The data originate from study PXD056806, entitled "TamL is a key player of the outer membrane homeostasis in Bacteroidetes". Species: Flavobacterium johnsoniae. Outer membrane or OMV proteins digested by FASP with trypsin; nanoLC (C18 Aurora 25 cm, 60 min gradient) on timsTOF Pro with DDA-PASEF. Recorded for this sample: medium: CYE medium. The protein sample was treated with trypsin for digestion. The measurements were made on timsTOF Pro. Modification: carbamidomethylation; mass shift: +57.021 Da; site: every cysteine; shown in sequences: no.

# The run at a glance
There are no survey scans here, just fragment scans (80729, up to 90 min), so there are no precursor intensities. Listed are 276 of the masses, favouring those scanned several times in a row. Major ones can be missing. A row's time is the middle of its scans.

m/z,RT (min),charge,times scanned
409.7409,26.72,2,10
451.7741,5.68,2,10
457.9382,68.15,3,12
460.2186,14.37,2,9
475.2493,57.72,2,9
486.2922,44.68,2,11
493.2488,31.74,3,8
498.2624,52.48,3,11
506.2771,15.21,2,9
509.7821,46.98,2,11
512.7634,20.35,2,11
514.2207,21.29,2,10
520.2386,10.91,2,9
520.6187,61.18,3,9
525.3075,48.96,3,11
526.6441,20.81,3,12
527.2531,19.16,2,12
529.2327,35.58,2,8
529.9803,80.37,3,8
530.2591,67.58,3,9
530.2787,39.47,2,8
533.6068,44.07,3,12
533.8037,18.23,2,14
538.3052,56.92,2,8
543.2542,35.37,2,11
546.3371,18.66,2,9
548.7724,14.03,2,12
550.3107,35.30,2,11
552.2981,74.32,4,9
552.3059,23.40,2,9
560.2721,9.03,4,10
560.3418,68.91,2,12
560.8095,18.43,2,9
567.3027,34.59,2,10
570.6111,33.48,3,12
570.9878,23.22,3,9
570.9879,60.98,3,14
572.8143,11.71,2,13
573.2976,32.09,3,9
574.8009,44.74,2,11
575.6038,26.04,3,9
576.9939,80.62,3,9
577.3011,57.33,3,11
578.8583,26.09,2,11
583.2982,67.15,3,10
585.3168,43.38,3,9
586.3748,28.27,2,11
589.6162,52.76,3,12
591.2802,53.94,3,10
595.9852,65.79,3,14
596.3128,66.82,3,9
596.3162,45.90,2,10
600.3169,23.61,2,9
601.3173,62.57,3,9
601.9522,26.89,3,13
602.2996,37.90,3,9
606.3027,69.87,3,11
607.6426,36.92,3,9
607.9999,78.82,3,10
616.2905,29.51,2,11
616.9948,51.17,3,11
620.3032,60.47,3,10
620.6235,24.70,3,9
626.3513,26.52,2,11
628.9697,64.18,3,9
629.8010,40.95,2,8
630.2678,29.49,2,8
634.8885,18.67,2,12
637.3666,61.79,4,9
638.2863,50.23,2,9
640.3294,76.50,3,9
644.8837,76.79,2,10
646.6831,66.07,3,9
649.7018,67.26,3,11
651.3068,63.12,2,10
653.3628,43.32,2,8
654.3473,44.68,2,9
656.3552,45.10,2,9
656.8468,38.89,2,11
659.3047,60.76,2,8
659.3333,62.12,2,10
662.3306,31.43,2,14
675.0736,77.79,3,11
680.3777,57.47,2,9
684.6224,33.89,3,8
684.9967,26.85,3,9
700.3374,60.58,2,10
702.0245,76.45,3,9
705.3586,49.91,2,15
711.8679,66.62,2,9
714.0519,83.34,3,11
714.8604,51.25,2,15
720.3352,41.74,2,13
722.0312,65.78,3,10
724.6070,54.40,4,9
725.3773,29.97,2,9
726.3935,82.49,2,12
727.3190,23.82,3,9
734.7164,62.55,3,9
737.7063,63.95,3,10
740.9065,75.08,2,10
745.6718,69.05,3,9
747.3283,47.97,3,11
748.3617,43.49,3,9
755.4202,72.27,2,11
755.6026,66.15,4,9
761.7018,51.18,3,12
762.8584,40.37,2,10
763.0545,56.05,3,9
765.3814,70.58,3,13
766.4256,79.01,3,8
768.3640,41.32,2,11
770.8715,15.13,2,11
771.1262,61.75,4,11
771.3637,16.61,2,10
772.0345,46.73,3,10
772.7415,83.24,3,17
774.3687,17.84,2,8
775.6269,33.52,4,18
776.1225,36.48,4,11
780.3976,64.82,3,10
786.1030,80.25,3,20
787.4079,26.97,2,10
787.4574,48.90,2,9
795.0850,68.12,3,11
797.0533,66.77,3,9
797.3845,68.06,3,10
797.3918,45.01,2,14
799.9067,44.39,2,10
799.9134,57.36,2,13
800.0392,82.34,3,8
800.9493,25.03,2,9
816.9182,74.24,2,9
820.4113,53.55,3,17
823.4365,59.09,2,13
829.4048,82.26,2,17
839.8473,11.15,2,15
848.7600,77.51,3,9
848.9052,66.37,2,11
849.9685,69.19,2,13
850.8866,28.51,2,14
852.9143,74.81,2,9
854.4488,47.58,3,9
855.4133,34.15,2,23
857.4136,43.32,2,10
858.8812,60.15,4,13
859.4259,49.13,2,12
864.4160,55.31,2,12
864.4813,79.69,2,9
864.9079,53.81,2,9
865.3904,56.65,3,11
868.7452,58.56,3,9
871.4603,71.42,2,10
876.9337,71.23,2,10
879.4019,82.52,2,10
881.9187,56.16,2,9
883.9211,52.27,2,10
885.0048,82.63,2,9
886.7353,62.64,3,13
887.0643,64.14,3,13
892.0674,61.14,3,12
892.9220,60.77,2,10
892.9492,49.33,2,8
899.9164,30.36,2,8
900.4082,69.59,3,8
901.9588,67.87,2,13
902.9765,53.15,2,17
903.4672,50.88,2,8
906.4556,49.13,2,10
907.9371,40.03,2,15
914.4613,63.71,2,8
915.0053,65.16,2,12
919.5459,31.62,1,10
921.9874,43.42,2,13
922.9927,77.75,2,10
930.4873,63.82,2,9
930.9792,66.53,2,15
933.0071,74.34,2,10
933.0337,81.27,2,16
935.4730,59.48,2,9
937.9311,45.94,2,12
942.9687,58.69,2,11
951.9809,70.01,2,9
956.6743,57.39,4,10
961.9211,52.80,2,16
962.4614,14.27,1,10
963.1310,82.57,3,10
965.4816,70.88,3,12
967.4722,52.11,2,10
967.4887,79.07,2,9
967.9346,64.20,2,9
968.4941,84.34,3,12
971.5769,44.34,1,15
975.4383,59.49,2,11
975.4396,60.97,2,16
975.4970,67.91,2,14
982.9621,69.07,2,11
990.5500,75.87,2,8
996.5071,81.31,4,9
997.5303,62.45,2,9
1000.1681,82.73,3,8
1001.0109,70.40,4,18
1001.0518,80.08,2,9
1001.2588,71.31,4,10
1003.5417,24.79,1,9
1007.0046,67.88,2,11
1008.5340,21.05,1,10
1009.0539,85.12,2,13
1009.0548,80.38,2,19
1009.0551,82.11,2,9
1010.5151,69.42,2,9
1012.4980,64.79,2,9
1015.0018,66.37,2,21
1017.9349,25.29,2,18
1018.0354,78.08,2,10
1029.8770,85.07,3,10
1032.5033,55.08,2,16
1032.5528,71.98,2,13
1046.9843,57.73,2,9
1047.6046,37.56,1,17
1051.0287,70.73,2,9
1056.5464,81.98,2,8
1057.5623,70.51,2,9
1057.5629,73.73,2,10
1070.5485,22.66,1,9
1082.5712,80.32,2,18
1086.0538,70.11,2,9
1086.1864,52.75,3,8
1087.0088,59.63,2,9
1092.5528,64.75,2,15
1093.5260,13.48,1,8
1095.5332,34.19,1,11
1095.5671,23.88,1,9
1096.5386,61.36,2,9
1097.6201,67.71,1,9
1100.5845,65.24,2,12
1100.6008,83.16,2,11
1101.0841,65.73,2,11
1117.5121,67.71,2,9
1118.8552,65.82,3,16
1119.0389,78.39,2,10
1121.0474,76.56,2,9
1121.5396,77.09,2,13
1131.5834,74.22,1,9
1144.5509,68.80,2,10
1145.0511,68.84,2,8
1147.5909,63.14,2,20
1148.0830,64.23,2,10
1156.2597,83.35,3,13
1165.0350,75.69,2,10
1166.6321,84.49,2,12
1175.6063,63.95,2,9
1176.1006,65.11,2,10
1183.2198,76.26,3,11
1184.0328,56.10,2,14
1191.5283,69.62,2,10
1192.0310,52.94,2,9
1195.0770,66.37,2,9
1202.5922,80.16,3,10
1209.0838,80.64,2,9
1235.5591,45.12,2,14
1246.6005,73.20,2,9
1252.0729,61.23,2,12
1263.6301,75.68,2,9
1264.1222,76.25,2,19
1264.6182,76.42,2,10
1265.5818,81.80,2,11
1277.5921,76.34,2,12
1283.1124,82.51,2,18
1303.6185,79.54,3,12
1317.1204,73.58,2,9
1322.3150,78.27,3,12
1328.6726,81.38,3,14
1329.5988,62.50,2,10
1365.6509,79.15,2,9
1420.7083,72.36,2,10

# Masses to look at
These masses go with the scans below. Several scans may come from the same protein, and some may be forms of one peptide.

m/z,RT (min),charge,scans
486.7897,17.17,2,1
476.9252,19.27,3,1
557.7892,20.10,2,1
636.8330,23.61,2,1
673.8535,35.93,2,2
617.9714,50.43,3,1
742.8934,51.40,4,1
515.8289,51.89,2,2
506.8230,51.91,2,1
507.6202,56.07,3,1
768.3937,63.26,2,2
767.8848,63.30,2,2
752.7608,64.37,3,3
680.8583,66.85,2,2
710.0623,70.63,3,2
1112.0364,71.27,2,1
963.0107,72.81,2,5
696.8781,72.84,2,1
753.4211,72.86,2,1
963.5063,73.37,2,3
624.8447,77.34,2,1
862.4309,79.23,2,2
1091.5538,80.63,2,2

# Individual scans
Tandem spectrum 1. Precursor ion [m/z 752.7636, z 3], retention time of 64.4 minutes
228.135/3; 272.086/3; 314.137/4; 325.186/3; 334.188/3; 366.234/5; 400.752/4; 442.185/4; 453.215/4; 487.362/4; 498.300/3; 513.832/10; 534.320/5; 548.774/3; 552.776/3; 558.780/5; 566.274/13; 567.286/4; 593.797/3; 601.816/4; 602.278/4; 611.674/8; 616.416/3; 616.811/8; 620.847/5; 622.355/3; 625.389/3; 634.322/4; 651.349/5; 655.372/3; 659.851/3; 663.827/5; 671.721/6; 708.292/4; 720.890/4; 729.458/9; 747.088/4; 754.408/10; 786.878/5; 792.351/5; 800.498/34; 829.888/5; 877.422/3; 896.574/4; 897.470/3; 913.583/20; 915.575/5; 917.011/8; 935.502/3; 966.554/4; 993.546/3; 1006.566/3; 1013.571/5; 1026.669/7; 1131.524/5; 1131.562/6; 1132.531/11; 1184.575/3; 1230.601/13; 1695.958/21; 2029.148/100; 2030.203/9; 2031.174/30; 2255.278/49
Proposed peptide: NLPVHPDTQEVLLANQVLKK
Conf.: secure, 99%
Protein: DUF4861 domain-containing protein (SAMN05444388_11299, A0A1M5TZ31)
Assignments:
y_4 487.362
y_6 729.458
y_7 800.498
y_7^2 400.752
y_8 913.583
y_9 1026.669
y_9^2 513.832
y_15 1695.958
y_16^2 917.011
y_17^2 966.554
y_18 2029.148
b_2 228.135
b_3 325.186
b_10 1131.524
b_10^2 566.274
b_11 1230.601
y_8-NH3 896.574
y_18-NH3^2 1006.566
b_12-NH3^2 663.827
precursor-NH3^3 747.088
internal PDT 314.137
internal PVH 334.188

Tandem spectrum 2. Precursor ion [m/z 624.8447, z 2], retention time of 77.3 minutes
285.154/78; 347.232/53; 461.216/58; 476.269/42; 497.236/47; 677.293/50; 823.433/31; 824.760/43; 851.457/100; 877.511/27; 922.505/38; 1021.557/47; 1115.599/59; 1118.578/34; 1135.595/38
Proposed peptide: INGLDIFESLK
Conf.: secure, 99%
Protein: Uncharacterized protein (Fjoh_3584, A5FDW7)
Assignments:
y_3 347.232
y_4 476.269
y_7 851.457
y_9 1021.557
y_10 1135.595
b_3 285.154
y_10-NH3 1118.578

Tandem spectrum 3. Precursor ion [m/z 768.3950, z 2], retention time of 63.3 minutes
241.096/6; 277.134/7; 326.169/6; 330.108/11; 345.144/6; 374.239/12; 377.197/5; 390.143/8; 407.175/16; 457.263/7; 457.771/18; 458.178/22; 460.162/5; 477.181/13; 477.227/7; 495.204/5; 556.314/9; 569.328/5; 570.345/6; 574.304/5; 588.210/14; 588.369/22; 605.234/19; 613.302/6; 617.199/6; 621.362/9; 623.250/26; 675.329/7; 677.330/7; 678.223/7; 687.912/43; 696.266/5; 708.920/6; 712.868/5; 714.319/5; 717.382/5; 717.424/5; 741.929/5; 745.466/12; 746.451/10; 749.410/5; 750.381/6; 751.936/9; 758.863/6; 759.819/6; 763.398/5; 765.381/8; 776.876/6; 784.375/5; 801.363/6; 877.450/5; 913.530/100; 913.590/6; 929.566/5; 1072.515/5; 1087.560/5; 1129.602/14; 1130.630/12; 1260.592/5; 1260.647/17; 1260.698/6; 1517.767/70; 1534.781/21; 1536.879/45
Proposed peptide: QFMSEPVEITVGAK
Conf.: probable, 90%
Protein: RNA helicase (SAMN05444388_105149, A0A1M7BQJ1)
Assignments:
y_4 374.239
y_6 588.369
y_7 717.424
y_9 913.530
y_9^2 457.263
y_11 1129.602
y_12 1260.647
b_3 407.175
b_5 623.250
b_3-NH3 390.143
b_4-NH3 477.181
b_5-H2O 605.234
b_7-H2O 801.363
internal EPV 326.169

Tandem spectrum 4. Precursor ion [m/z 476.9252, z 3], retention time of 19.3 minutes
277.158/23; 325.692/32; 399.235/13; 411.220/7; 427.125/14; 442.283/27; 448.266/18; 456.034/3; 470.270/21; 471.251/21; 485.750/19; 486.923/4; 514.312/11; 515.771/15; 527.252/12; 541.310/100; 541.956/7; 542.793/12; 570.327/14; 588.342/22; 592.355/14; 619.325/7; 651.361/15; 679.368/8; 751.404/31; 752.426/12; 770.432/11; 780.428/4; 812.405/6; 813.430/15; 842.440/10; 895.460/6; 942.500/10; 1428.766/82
Proposed peptide: RLEAAHYQLAEK
Conf.: probable, 90%
Protein: Transcriptional regulator, AraC family (Fjoh_3893, A5FD07)
Assignments:
y_5 588.342
y_6 751.404
y_9^2 515.771
b_3 399.235
b_4 470.270
b_5 541.310
y_5-H2O 570.327
precursor-NH3^3 471.251
precursor 1428.766

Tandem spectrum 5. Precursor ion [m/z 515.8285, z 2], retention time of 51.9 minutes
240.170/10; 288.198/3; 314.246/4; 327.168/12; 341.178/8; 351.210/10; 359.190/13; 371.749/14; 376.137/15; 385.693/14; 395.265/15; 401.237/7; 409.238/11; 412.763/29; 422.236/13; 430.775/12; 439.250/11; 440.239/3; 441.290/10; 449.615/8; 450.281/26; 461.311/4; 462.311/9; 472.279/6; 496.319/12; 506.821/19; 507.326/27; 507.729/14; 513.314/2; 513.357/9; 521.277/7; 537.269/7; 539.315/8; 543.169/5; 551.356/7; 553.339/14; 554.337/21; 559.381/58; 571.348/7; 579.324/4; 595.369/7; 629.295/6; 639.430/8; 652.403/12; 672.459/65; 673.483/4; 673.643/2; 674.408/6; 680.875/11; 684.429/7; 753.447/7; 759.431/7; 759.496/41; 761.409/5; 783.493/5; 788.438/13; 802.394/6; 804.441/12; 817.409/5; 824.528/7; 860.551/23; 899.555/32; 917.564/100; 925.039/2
Proposed peptide: LGTSIVIVTK
Conf.: secure, 99%
Protein: RNA helicase (SAMN05444388_105149, A0A1M7BQJ1)
Assignments:
y_5 559.381
y_6 672.459
y_7 759.496
y_8 860.551
y_8^2 430.775
y_9 917.564
b_4 359.190
b_5 472.279
b_6 571.348
b_7 684.429
b_8 783.493
y_9-H2O 899.555
y_9-H2O^2 450.281
b_4-H2O 341.178
b_6-H2O 553.339
precursor-H2O^2 506.821
precursor-NH3^2 507.326
internal TSIV 401.237

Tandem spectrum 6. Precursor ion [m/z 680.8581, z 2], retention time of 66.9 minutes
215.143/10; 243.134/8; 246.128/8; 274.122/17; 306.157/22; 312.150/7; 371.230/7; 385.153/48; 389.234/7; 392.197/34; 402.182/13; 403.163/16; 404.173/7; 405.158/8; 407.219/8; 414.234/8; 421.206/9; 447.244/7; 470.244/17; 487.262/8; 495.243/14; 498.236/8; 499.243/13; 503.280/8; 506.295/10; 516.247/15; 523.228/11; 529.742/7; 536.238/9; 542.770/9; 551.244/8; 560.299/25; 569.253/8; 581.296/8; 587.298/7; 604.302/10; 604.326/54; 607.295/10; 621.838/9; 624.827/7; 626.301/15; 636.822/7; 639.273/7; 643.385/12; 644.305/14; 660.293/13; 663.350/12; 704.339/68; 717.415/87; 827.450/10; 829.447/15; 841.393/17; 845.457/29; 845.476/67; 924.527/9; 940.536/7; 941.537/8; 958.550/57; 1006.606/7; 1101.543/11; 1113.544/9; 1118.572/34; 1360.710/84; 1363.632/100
Proposed peptide: ELCLQITNELK
Conf.: secure, 99%
Protein: RNA helicase (SAMN05444388_105149, A0A1M7BQJ1)
Assignments:
y_3 389.234
y_4 503.280
y_5 604.326
y_6 717.415
y_7 845.476
y_8 958.550
y_9 1118.572
b_2 243.134
b_3 403.163
b_4 516.247
b_5 644.305
y_3-H2O 371.230
y_5-NH3 587.298
y_7-H2O 827.450
y_7-H2O^2 414.234
y_8-H2O 940.536
y_8-NH3 941.537
b_3-H2O 385.153
b_4-H2O 498.236
b_5-H2O 626.301
a_2 215.143
precursor 1360.710
internal LC-CO 246.128
internal LC 274.122
internal CLQ 402.182

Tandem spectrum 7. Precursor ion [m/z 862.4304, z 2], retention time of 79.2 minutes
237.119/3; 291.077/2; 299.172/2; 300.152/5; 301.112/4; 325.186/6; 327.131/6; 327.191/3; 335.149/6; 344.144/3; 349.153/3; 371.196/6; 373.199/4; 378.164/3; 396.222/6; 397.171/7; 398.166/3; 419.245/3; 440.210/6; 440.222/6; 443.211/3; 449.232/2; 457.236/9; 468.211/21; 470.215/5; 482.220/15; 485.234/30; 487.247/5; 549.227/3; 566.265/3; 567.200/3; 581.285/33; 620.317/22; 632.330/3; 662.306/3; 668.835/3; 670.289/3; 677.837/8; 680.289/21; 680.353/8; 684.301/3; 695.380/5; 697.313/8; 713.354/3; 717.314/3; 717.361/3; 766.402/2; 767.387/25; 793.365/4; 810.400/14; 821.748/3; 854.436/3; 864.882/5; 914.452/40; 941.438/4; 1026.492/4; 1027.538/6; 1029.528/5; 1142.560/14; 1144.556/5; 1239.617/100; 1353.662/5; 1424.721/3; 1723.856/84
Proposed peptide: LADANPDIFSVVFCR
Conf.: secure, 99%
Protein: RNA helicase (SAMN05444388_105149, A0A1M7BQJ1)
Assignments:
y_2 335.149
y_3 482.220
y_4 581.285
y_5 680.353
y_6 767.387
y_7 914.452
y_8 1027.538
y_9 1142.560
y_10 1239.617
y_10^2 620.317
y_11 1353.662
b_3 300.152
b_4 371.196
b_5 485.234
b_7 697.313
b_8 810.400
b_5-NH3 468.211
b_7-NH3 680.289
b_8-NH3 793.365
b_10-H2O 1026.492
a_5 457.236
internal DAN 301.112
internal NPD 327.131
internal DANP 398.166
internal NPDI 440.210

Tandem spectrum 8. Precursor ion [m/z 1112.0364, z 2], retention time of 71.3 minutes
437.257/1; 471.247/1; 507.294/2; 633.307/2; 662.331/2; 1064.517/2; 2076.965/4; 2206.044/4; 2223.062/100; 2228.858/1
Proposed peptide: PCVLYGGNQAVHFSADAAAFK
Conf.: uncertain, 60%
Protein: Large ribosomal subunit protein bL25 (rplY, A5FKV4), if the peptide is right
Assignments:
y_5 507.294
y_10 1064.517
b_5 633.307
b_20 2076.965
precursor 2223.062

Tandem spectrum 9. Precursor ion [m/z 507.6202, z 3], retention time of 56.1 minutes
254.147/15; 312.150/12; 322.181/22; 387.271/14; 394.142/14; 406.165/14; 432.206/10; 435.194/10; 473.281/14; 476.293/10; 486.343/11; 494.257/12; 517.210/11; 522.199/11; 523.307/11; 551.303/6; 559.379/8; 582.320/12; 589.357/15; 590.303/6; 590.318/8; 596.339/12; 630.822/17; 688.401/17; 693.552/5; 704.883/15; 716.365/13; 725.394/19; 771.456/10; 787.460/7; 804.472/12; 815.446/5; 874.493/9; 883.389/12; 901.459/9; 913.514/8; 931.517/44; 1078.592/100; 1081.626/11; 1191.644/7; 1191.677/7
Proposed peptide: LSEIFGSVALKNDK
Conf.: probable, 90%
Protein: Peptidase S45, penicillin amidase (Fjoh_0502, A5FMN7)
Assignments:
y_6 688.401
y_7 787.460
y_8 874.493
y_9 931.517
y_10 1078.592
y_11 1191.677
y_11^2 596.339
b_5 590.318
y_9-H2O 913.514
b_3-H2O 312.150
b_7-H2O 716.365
b_8-H2O 815.446

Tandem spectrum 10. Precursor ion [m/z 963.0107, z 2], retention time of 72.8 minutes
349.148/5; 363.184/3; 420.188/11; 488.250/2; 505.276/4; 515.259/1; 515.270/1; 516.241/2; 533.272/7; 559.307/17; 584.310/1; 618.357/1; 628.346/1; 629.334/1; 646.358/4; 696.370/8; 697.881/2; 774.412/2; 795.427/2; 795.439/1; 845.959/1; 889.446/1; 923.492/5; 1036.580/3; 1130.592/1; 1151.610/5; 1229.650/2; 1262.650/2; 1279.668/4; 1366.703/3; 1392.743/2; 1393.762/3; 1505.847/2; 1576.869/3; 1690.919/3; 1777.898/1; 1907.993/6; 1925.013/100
Proposed peptide: SFNAILQDIQVHPVTDK
Conf.: secure, 99%
Protein: Large ribosomal subunit protein bL25 (rplY, A5FKV4)
Assignments:
y_3 363.184
y_5 559.307
y_6 696.370
y_7 795.439
y_8 923.492
y_9 1036.580
y_10 1151.610
y_11 1279.668
y_12 1392.743
y_13 1505.847
y_14 1576.869
y_15 1690.919
y_15^2 845.959
b_3 349.148
b_4 420.188
b_5 533.272
b_6 646.358
b_7 774.412
b_8 889.446
b_10 1130.592
b_11 1229.650
b_12 1366.703
y_11-NH3 1262.650
b_5-H2O 515.259
b_5-NH3 516.241
b_6-H2O 628.346
b_6-NH3 629.334
a_5 505.276
a_6 618.357
precursor 1925.013

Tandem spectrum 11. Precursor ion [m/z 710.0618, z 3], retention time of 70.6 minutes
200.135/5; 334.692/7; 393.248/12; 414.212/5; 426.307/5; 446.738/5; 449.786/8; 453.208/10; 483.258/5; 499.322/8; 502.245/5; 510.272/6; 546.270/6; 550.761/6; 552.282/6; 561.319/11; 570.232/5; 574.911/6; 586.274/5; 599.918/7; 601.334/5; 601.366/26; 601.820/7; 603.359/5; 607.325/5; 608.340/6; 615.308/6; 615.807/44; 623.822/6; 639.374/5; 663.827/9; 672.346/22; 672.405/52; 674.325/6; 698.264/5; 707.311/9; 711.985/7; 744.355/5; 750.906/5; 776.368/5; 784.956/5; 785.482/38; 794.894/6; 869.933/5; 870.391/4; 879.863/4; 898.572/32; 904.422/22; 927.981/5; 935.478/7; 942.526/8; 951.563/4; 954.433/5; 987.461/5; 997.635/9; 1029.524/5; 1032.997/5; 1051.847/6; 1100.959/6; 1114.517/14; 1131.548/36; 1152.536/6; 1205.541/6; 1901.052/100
Compared with scan 1, the neutral mass is about 128.11 Da lighter. The peaks in common include that scan's b_10. Moved by the same mass, divided by the ion's charge: that scan's y_6 to 601.366 (y_5 here), y_7 to 672.405 (y_6 here), y_8 to 785.482 (y_7 here), y_9 to 898.572 (y_8 here), y_9^2 to 449.786 (y_8^2 here).
Proposed peptide: NLPVHPDTQEVLLANQVLK
Conf.: probable, 90%
Protein: DUF4861 domain-containing protein (SAMN05444388_11299, A0A1M5TZ31)
Assignments:
y_5 601.366
y_6 672.405
y_7 785.482
y_7^2 393.248
y_8 898.572
y_8^2 449.786
y_9 997.635
y_9^2 499.322
y_17 1901.052
b_5 561.319
b_10 1131.548
b_11^2 615.807
b_12^2 672.346
y_17-NH3^2 942.526
b_10-NH3 1114.517
b_12-NH3^2 663.827
a_2 200.135
internal PVHPD 546.270

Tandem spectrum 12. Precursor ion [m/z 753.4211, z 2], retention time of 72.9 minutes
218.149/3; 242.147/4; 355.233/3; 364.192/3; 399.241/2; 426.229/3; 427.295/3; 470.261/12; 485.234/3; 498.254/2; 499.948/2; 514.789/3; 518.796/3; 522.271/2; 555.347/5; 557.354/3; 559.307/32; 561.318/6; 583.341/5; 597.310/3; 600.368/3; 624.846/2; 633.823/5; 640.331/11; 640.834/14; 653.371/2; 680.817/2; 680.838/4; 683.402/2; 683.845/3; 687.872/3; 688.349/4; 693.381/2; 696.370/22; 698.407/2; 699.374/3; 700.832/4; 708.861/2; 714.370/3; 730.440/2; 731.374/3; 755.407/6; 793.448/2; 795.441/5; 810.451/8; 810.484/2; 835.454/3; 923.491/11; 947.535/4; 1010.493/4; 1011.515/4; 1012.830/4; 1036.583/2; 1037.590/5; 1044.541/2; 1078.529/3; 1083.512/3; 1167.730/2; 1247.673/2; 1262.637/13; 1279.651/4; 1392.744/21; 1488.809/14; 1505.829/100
Against scan 10, this peptide measures about 419.18 Da lighter. Shared peaks include scan 10's y_5, y_6, y_7, y_8, y_9, y_11 and y_12. Moved by the same mass: scan 10's b_7 to 355.233 (b_3 here), b_8 to 470.261 (b_4 here), b_11 to 810.484 (b_7 here), b_12 to 947.535 (b_8 here).
Proposed peptide: ILQDIQVHPVTDK
Conf.: secure, 99%
Protein: Large ribosomal subunit protein bL25 (rplY, A5FKV4)
Assignments:
y_5 559.307
y_6 696.370
y_7 795.441
y_8 923.491
y_9 1036.583
y_9^2 518.796
y_11 1279.651
y_11^2 640.331
y_12 1392.744
b_3 355.233
b_4 470.261
b_5 583.341
b_7 810.484
b_8 947.535
y_11-NH3 1262.637
y_12-H2O^2 687.872
b_6-H2O 693.381
b_7-NH3 793.448
a_5 555.347
precursor 1505.829
internal QDIQ 485.234
y_11^2 13C 640.834

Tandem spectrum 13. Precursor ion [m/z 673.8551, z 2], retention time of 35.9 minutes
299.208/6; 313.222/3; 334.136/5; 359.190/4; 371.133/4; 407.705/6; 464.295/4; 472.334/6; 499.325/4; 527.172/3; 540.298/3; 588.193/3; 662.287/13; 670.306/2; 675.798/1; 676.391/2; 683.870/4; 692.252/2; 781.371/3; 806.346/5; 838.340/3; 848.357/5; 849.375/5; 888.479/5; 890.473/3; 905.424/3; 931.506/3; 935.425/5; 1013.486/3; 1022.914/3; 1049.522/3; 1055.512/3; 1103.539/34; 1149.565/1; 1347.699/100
Proposed peptide: KAVLSWSDTDPK
Conf.: secure, 99%
Protein: DUF4861 domain-containing protein (SAMN05444388_11299, A0A1M5TZ31)
Assignments:
y_3 359.190
y_6 662.287
y_8 935.425
b_3 299.208
b_5 499.325
b_10 1103.539

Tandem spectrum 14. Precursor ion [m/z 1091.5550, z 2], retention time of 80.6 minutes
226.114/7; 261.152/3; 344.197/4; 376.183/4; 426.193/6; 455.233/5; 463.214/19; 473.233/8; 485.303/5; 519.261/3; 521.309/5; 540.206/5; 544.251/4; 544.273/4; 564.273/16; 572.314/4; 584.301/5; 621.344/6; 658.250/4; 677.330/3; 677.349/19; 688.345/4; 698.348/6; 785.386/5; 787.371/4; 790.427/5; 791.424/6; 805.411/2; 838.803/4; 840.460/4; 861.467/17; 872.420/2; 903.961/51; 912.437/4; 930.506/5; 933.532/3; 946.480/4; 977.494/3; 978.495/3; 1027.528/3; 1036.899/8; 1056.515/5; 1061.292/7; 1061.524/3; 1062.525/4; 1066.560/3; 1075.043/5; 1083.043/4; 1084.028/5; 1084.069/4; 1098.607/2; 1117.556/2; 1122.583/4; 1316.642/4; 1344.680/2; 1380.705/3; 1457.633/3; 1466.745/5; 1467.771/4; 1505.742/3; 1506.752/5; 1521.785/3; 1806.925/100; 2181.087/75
Proposed peptide: DIFPVGSSSGLGGFALLTSDNK
Conf.: secure, 99%
Protein: DUF4861 domain-containing protein (SAMN05444388_11299, A0A1M5TZ31)
Assignments:
y_2 261.152
y_4 463.214
y_5 564.273
y_6 677.349
y_7 790.427
y_8 861.467
y_11 1122.583
y_15 1466.745
y_19^2 903.961
y_20^2 977.494
b_3 376.183
b_4 473.233
b_5 572.314
b_12 1117.556
b_16 1505.742
b_19 1806.925
b_4-H2O 455.233
b_7-H2O 698.348
b_8-H2O 785.386
b_9-H2O 872.420
precursor-NH3^2 1083.043
internal FPV 344.197

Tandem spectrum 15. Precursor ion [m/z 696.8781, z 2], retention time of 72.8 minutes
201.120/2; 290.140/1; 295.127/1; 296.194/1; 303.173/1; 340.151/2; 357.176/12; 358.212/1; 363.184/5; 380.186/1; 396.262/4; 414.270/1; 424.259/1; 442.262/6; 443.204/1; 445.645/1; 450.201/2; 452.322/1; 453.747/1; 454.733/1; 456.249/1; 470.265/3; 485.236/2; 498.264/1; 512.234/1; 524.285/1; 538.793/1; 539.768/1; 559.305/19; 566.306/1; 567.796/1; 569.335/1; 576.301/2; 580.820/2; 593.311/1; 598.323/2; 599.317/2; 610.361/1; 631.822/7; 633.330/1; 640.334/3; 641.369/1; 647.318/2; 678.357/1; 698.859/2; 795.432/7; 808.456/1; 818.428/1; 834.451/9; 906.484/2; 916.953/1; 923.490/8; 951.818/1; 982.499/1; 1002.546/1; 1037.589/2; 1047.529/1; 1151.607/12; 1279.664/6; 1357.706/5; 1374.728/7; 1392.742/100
Relative to scan 12, the neutral mass is about 113.09 Da lighter. Shared peaks include that scan's y_5, y_7, y_8, y_11 and y_11^2. Shifted by that mass: that scan's b_4 to 357.176 (b_3 here), b_5 to 470.265 (b_4 here), b_8 to 834.451 (b_7 here).
Proposed peptide: LQDIQVHPVTDK
Conf.: secure, 99%
Protein: Large ribosomal subunit protein bL25 (rplY, A5FKV4)
Assignments:
y_3 363.184
y_5 559.305
y_7 795.432
y_8 923.490
y_10 1151.607
y_10^2 576.301
y_11 1279.664
y_11^2 640.334
b_3 357.176
b_4 470.265
b_5 598.323
b_7 834.451
b_10^2 566.306
y_6-H2O 678.357
y_8-NH3 906.484
y_10-NH3^2 567.796
y_11-NH3^2 631.822
b_3-NH3 340.151
a_4 442.262
precursor 1392.742
internal QDIQ 485.236

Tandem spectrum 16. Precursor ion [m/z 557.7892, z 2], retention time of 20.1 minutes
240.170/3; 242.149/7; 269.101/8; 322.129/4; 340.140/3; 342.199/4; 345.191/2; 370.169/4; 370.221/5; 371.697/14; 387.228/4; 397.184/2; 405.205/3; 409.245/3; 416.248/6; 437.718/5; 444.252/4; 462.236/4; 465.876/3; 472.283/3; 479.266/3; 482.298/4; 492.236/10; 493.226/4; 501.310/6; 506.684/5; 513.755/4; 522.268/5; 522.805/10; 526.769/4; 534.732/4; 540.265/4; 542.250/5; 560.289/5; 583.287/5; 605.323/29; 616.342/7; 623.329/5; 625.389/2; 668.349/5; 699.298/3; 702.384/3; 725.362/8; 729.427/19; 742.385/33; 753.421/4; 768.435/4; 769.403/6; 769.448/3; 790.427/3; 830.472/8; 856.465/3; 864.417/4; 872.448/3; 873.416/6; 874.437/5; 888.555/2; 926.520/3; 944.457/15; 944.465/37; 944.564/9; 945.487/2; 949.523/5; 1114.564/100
Proposed peptide: AVAMHLSTER
Conf.: secure, 99%
Protein: Transcriptional regulator, AraC family (Fjoh_3893, A5FD07)
Assignments:
y_3 405.205
y_4 492.236
y_5 605.323
y_6 742.385
y_6^2 371.697
y_7 873.416
y_8 944.465
y_9^2 522.268
b_3 242.149
b_6 623.329
y_6-NH3 725.362
y_9-NH3^2 513.755
precursor 1114.564
internal AMH 340.140

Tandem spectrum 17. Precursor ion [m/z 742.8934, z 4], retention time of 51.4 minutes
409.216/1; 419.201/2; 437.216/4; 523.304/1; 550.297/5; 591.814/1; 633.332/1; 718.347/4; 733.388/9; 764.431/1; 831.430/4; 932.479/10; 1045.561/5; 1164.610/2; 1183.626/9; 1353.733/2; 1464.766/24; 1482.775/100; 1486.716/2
Proposed peptide: no confident match

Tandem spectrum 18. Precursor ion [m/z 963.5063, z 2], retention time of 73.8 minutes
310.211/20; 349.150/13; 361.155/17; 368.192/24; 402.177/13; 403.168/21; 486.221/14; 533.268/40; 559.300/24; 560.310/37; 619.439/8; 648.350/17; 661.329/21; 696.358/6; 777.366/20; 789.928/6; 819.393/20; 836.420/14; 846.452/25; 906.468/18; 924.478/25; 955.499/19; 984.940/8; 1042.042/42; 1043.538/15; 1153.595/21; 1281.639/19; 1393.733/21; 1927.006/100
Against scan 10, the neutral mass is about 0.99 Da heavier. Shared peaks include that scan's b_3, b_5, y_5 and y_6. Moved by the same mass, divided by the ion's charge: that scan's y_8 to 924.478, y_12 to 1393.733, y_15^2 to 846.452.
Proposed peptide: SFNAILQDIQ(+0.98)VHPVTDK
Conf.: favoured, 80%
Alternative assignments: SFNAILQ(+0.98)DIQVHPVTDK (outside chance, 10%)
Too few site-determining ions to place the modification firmly.
Protein: Large ribosomal subunit protein bL25 (rplY, A5FKV4)
Assignments, assuming the first:
y_5 559.300
y_6 696.358
y_8 924.478
y_12 1393.733
y_15^2 846.452
b_3 349.150
b_5 533.268
y_8-H2O 906.468
b_4-H2O 402.177
internal QDIQ(+0.98) 486.221

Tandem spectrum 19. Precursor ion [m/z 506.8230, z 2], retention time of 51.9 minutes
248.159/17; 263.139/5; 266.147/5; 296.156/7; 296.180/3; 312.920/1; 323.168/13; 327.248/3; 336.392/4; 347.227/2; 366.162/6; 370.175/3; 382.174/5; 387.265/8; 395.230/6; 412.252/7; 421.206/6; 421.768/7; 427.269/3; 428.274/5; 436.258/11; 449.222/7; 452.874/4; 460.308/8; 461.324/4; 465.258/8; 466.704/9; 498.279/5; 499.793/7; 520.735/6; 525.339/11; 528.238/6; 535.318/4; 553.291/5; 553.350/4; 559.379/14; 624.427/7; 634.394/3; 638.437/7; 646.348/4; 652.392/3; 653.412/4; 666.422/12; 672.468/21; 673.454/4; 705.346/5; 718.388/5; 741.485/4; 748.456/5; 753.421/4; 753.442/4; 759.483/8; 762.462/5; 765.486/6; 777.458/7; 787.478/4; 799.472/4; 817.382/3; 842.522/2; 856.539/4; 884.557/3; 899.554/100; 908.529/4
Compared with scan 5, the neutral mass is about 18.01 Da lighter. The peaks in common include that scan's y_5, y_6 and y_7. Shifted by that mass, divided by the ion's charge: that scan's b_7 to 666.422, b_8 to 765.486, y_8 to 842.522, y_8^2 to 421.768, y_9 to 899.554.
Proposed peptide: LGT(-18.01)SIVIVTK
Conf.: favoured, 70%
Alternative assignments: LGTS(-18.01)IVIVTK (outside chance, 15%)
Too few site-determining ions to place the modification firmly.
Protein: RNA helicase (SAMN05444388_105149, A0A1M7BQJ1)
Assignments, assuming the first:
y_2 248.159
y_3 347.227
y_4 460.308
y_5 559.379
y_6 672.468
y_7 759.483
y_8 842.522
y_8^2 421.768
y_9 899.554
b_7 666.422
b_8 765.486
y_7-H2O 741.485
b_4-H2O 323.168
b_5-H2O 436.258
b_6-H2O 535.318

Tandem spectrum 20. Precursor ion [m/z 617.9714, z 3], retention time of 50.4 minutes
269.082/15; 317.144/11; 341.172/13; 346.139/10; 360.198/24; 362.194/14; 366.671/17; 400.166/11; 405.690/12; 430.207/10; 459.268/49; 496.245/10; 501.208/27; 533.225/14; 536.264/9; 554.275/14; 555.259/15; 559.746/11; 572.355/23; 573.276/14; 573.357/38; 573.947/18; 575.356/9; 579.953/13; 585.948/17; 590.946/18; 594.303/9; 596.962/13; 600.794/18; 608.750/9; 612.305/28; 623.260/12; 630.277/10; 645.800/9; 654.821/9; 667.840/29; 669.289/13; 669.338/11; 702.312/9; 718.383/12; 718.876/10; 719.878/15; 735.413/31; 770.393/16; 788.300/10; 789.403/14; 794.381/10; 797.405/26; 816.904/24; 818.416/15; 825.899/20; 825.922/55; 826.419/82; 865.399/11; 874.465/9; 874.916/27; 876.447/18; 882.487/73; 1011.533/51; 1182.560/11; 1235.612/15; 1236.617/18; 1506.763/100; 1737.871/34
Proposed peptide: NSGSATVSHEFYLVNAR
Conf.: secure, 99%
Protein: RNA helicase (SAMN05444388_105149, A0A1M7BQJ1)
Assignments:
y_3 360.198
y_4 459.268
y_5 572.355
y_6 735.413
y_7 882.487
y_8 1011.533
y_10 1235.612
y_11^2 667.840
y_12^2 718.383
y_13 1506.763
y_14^2 797.405
y_15^2 825.922
y_16 1737.871
b_4 346.139
y_15-H2O^2 816.904
precursor-NH3^3 612.305
internal GSAT 317.144
internal SHEF 501.208
y_15^2 13C 826.419
y_10 13C 1236.617

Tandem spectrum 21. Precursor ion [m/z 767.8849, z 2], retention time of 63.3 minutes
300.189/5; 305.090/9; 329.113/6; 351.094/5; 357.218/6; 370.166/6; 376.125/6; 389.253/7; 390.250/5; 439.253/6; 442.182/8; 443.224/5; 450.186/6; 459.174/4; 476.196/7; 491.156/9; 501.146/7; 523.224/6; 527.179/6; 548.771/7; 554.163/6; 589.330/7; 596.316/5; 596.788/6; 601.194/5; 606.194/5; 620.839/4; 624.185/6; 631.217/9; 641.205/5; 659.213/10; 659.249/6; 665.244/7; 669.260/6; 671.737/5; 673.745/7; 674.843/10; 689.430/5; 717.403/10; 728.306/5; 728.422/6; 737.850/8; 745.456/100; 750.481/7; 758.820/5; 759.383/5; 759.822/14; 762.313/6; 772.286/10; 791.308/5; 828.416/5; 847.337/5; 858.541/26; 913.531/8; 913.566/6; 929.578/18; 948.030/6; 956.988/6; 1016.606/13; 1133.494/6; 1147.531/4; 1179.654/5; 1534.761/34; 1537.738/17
Proposed peptide: DANGCSAIGSVLITR picked at isotope +1
Conf.: probable, 90%
Protein: SprB (sprB, A1E5U5)
Assignments:
y_3 389.253
y_7 745.456
y_8 858.541
y_9 929.578
y_10 1016.606
b_7-NH3 659.213
b_8-NH3 772.286
internal SVL 300.189
internal GCS 305.090

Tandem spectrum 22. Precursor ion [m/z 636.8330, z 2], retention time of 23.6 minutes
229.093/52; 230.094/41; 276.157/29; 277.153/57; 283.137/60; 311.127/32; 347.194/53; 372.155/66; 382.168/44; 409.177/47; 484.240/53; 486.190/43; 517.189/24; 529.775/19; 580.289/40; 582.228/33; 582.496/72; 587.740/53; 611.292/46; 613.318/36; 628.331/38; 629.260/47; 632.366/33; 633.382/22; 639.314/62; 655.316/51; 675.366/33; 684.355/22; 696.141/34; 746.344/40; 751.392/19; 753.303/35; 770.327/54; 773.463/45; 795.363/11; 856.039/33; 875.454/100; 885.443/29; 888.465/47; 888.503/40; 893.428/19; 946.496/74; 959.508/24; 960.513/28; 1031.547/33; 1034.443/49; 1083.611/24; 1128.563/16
Proposed peptide: LEAAHYQLAEK
Conf.: probable, 90%
Protein: Transcriptional regulator, AraC family (Fjoh_3893, A5FD07)
Assignments:
y_2 276.157
y_3 347.194
y_6 751.392
y_7 888.465
y_8 959.508
y_10^2 580.289
b_7-H2O 795.363
precursor-NH3^2 628.331
y_8 13C 960.513

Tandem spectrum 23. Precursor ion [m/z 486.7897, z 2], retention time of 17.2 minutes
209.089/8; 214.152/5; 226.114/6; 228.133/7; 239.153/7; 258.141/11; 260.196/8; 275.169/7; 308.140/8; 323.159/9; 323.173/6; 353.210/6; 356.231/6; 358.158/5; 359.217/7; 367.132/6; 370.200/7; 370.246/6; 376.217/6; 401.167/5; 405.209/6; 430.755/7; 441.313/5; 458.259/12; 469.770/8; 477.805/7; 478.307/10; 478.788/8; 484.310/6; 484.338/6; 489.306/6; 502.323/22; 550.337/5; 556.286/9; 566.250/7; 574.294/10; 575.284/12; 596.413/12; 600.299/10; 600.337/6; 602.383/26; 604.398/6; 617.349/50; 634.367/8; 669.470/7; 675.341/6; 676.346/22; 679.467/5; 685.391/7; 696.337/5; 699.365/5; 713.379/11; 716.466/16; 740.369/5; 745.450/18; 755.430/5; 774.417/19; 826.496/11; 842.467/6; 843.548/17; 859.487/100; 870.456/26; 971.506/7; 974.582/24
Proposed peptide: LNKDEIIK
Conf.: secure, 99%
Protein: Peptidase S45, penicillin amidase (Fjoh_0502, A5FMN7)
Assignments:
y_2 260.196
y_4 502.323
y_5 617.349
y_6 745.450
y_7 859.487
b_2 228.133
b_3 356.231
b_5 600.299
b_6 713.379
y_4-H2O 484.310
y_7-NH3 842.467
a_6 685.391
internal DEI 358.158

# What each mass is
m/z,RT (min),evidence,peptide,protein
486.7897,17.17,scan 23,LNKDEIIK,"Peptidase S45, penicillin amidase (A5FMN7)"
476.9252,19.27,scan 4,RLEAAHYQLAEK,"Transcriptional regulator, AraC family (A5FD07)"
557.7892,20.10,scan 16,AVAMHLSTER,"Transcriptional regulator, AraC family (A5FD07)"
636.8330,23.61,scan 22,LEAAHYQLAEK,"Transcriptional regulator, AraC family (A5FD07)"
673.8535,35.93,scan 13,KAVLSWSDTDPK,DUF4861 domain-containing protein (A0A1M5TZ31)
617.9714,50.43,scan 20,NSGSATVSHEFYLVNAR,RNA helicase (A0A1M7BQJ1)
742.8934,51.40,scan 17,unlabelled,-
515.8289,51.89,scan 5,LGTSIVIVTK,RNA helicase (A0A1M7BQJ1)
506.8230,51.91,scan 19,LGT(-18.01)SIVIVTK (site uncertain),RNA helicase (A0A1M7BQJ1)
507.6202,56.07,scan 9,LSEIFGSVALKNDK,"Peptidase S45, penicillin amidase (A5FMN7)"
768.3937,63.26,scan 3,QFMSEPVEITVGAK,RNA helicase (A0A1M7BQJ1)
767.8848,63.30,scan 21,DANGCSAIGSVLITR picked at isotope +1,sprB
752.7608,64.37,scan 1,NLPVHPDTQEVLLANQVLKK,DUF4861 domain-containing protein (A0A1M5TZ31)
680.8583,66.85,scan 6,ELCLQITNELK,RNA helicase (A0A1M7BQJ1)
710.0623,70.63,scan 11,NLPVHPDTQEVLLANQVLK,DUF4861 domain-containing protein (A0A1M5TZ31)
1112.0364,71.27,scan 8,PCVLYGGNQAVHFSADAAAFK (uncertain),"rplY, if the peptide is right"
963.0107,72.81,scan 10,SFNAILQDIQVHPVTDK,rplY
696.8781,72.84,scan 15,LQDIQVHPVTDK,rplY
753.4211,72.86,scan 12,ILQDIQVHPVTDK,rplY
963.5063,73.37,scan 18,SFNAILQDIQ(+0.98)VHPVTDK (site uncertain),rplY
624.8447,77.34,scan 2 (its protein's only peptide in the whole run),INGLDIFESLK,Uncharacterized protein (A5FDW7) (rests on one peptide)
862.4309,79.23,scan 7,LADANPDIFSVVFCR,RNA helicase (A0A1M7BQJ1)
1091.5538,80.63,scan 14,DIFPVGSSSGLGGFALLTSDNK,DUF4861 domain-containing protein (A0A1M5TZ31)

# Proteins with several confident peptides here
- Scans 1, 11, 13 and 14: 4 peptides of DUF4861 domain-containing protein (SAMN05444388_11299, A0A1M5TZ31). These scans cover residues 101-112, 128-147 and 213-234 of its 429 residues.
- Scans 3, 5, 6, 7, 19 and 20: 5 peptides of RNA helicase (SAMN05444388_105149, A0A1M7BQJ1). These scans cover residues 82-92, 197-227, 236-250 and 339-348 of its 634 residues.
- Scans 4, 16 and 22: 3 peptides of Transcriptional regulator, AraC family (Fjoh_3893, A5FD07). These scans cover residues 80-89 and 220-231 of its 272 residues.
- Scans 9 and 23: 2 peptides of Peptidase S45, penicillin amidase (Fjoh_0502, A5FMN7). These scans cover residues 93-106 and 777-784 of its 795 residues.
- Scans 10, 12, 15 and 18: 3 peptides of Large ribosomal subunit protein bL25 (rplY, A5FKV4). These scans cover residues 69-85 of its 203 residues. Scan 8 may belong here too.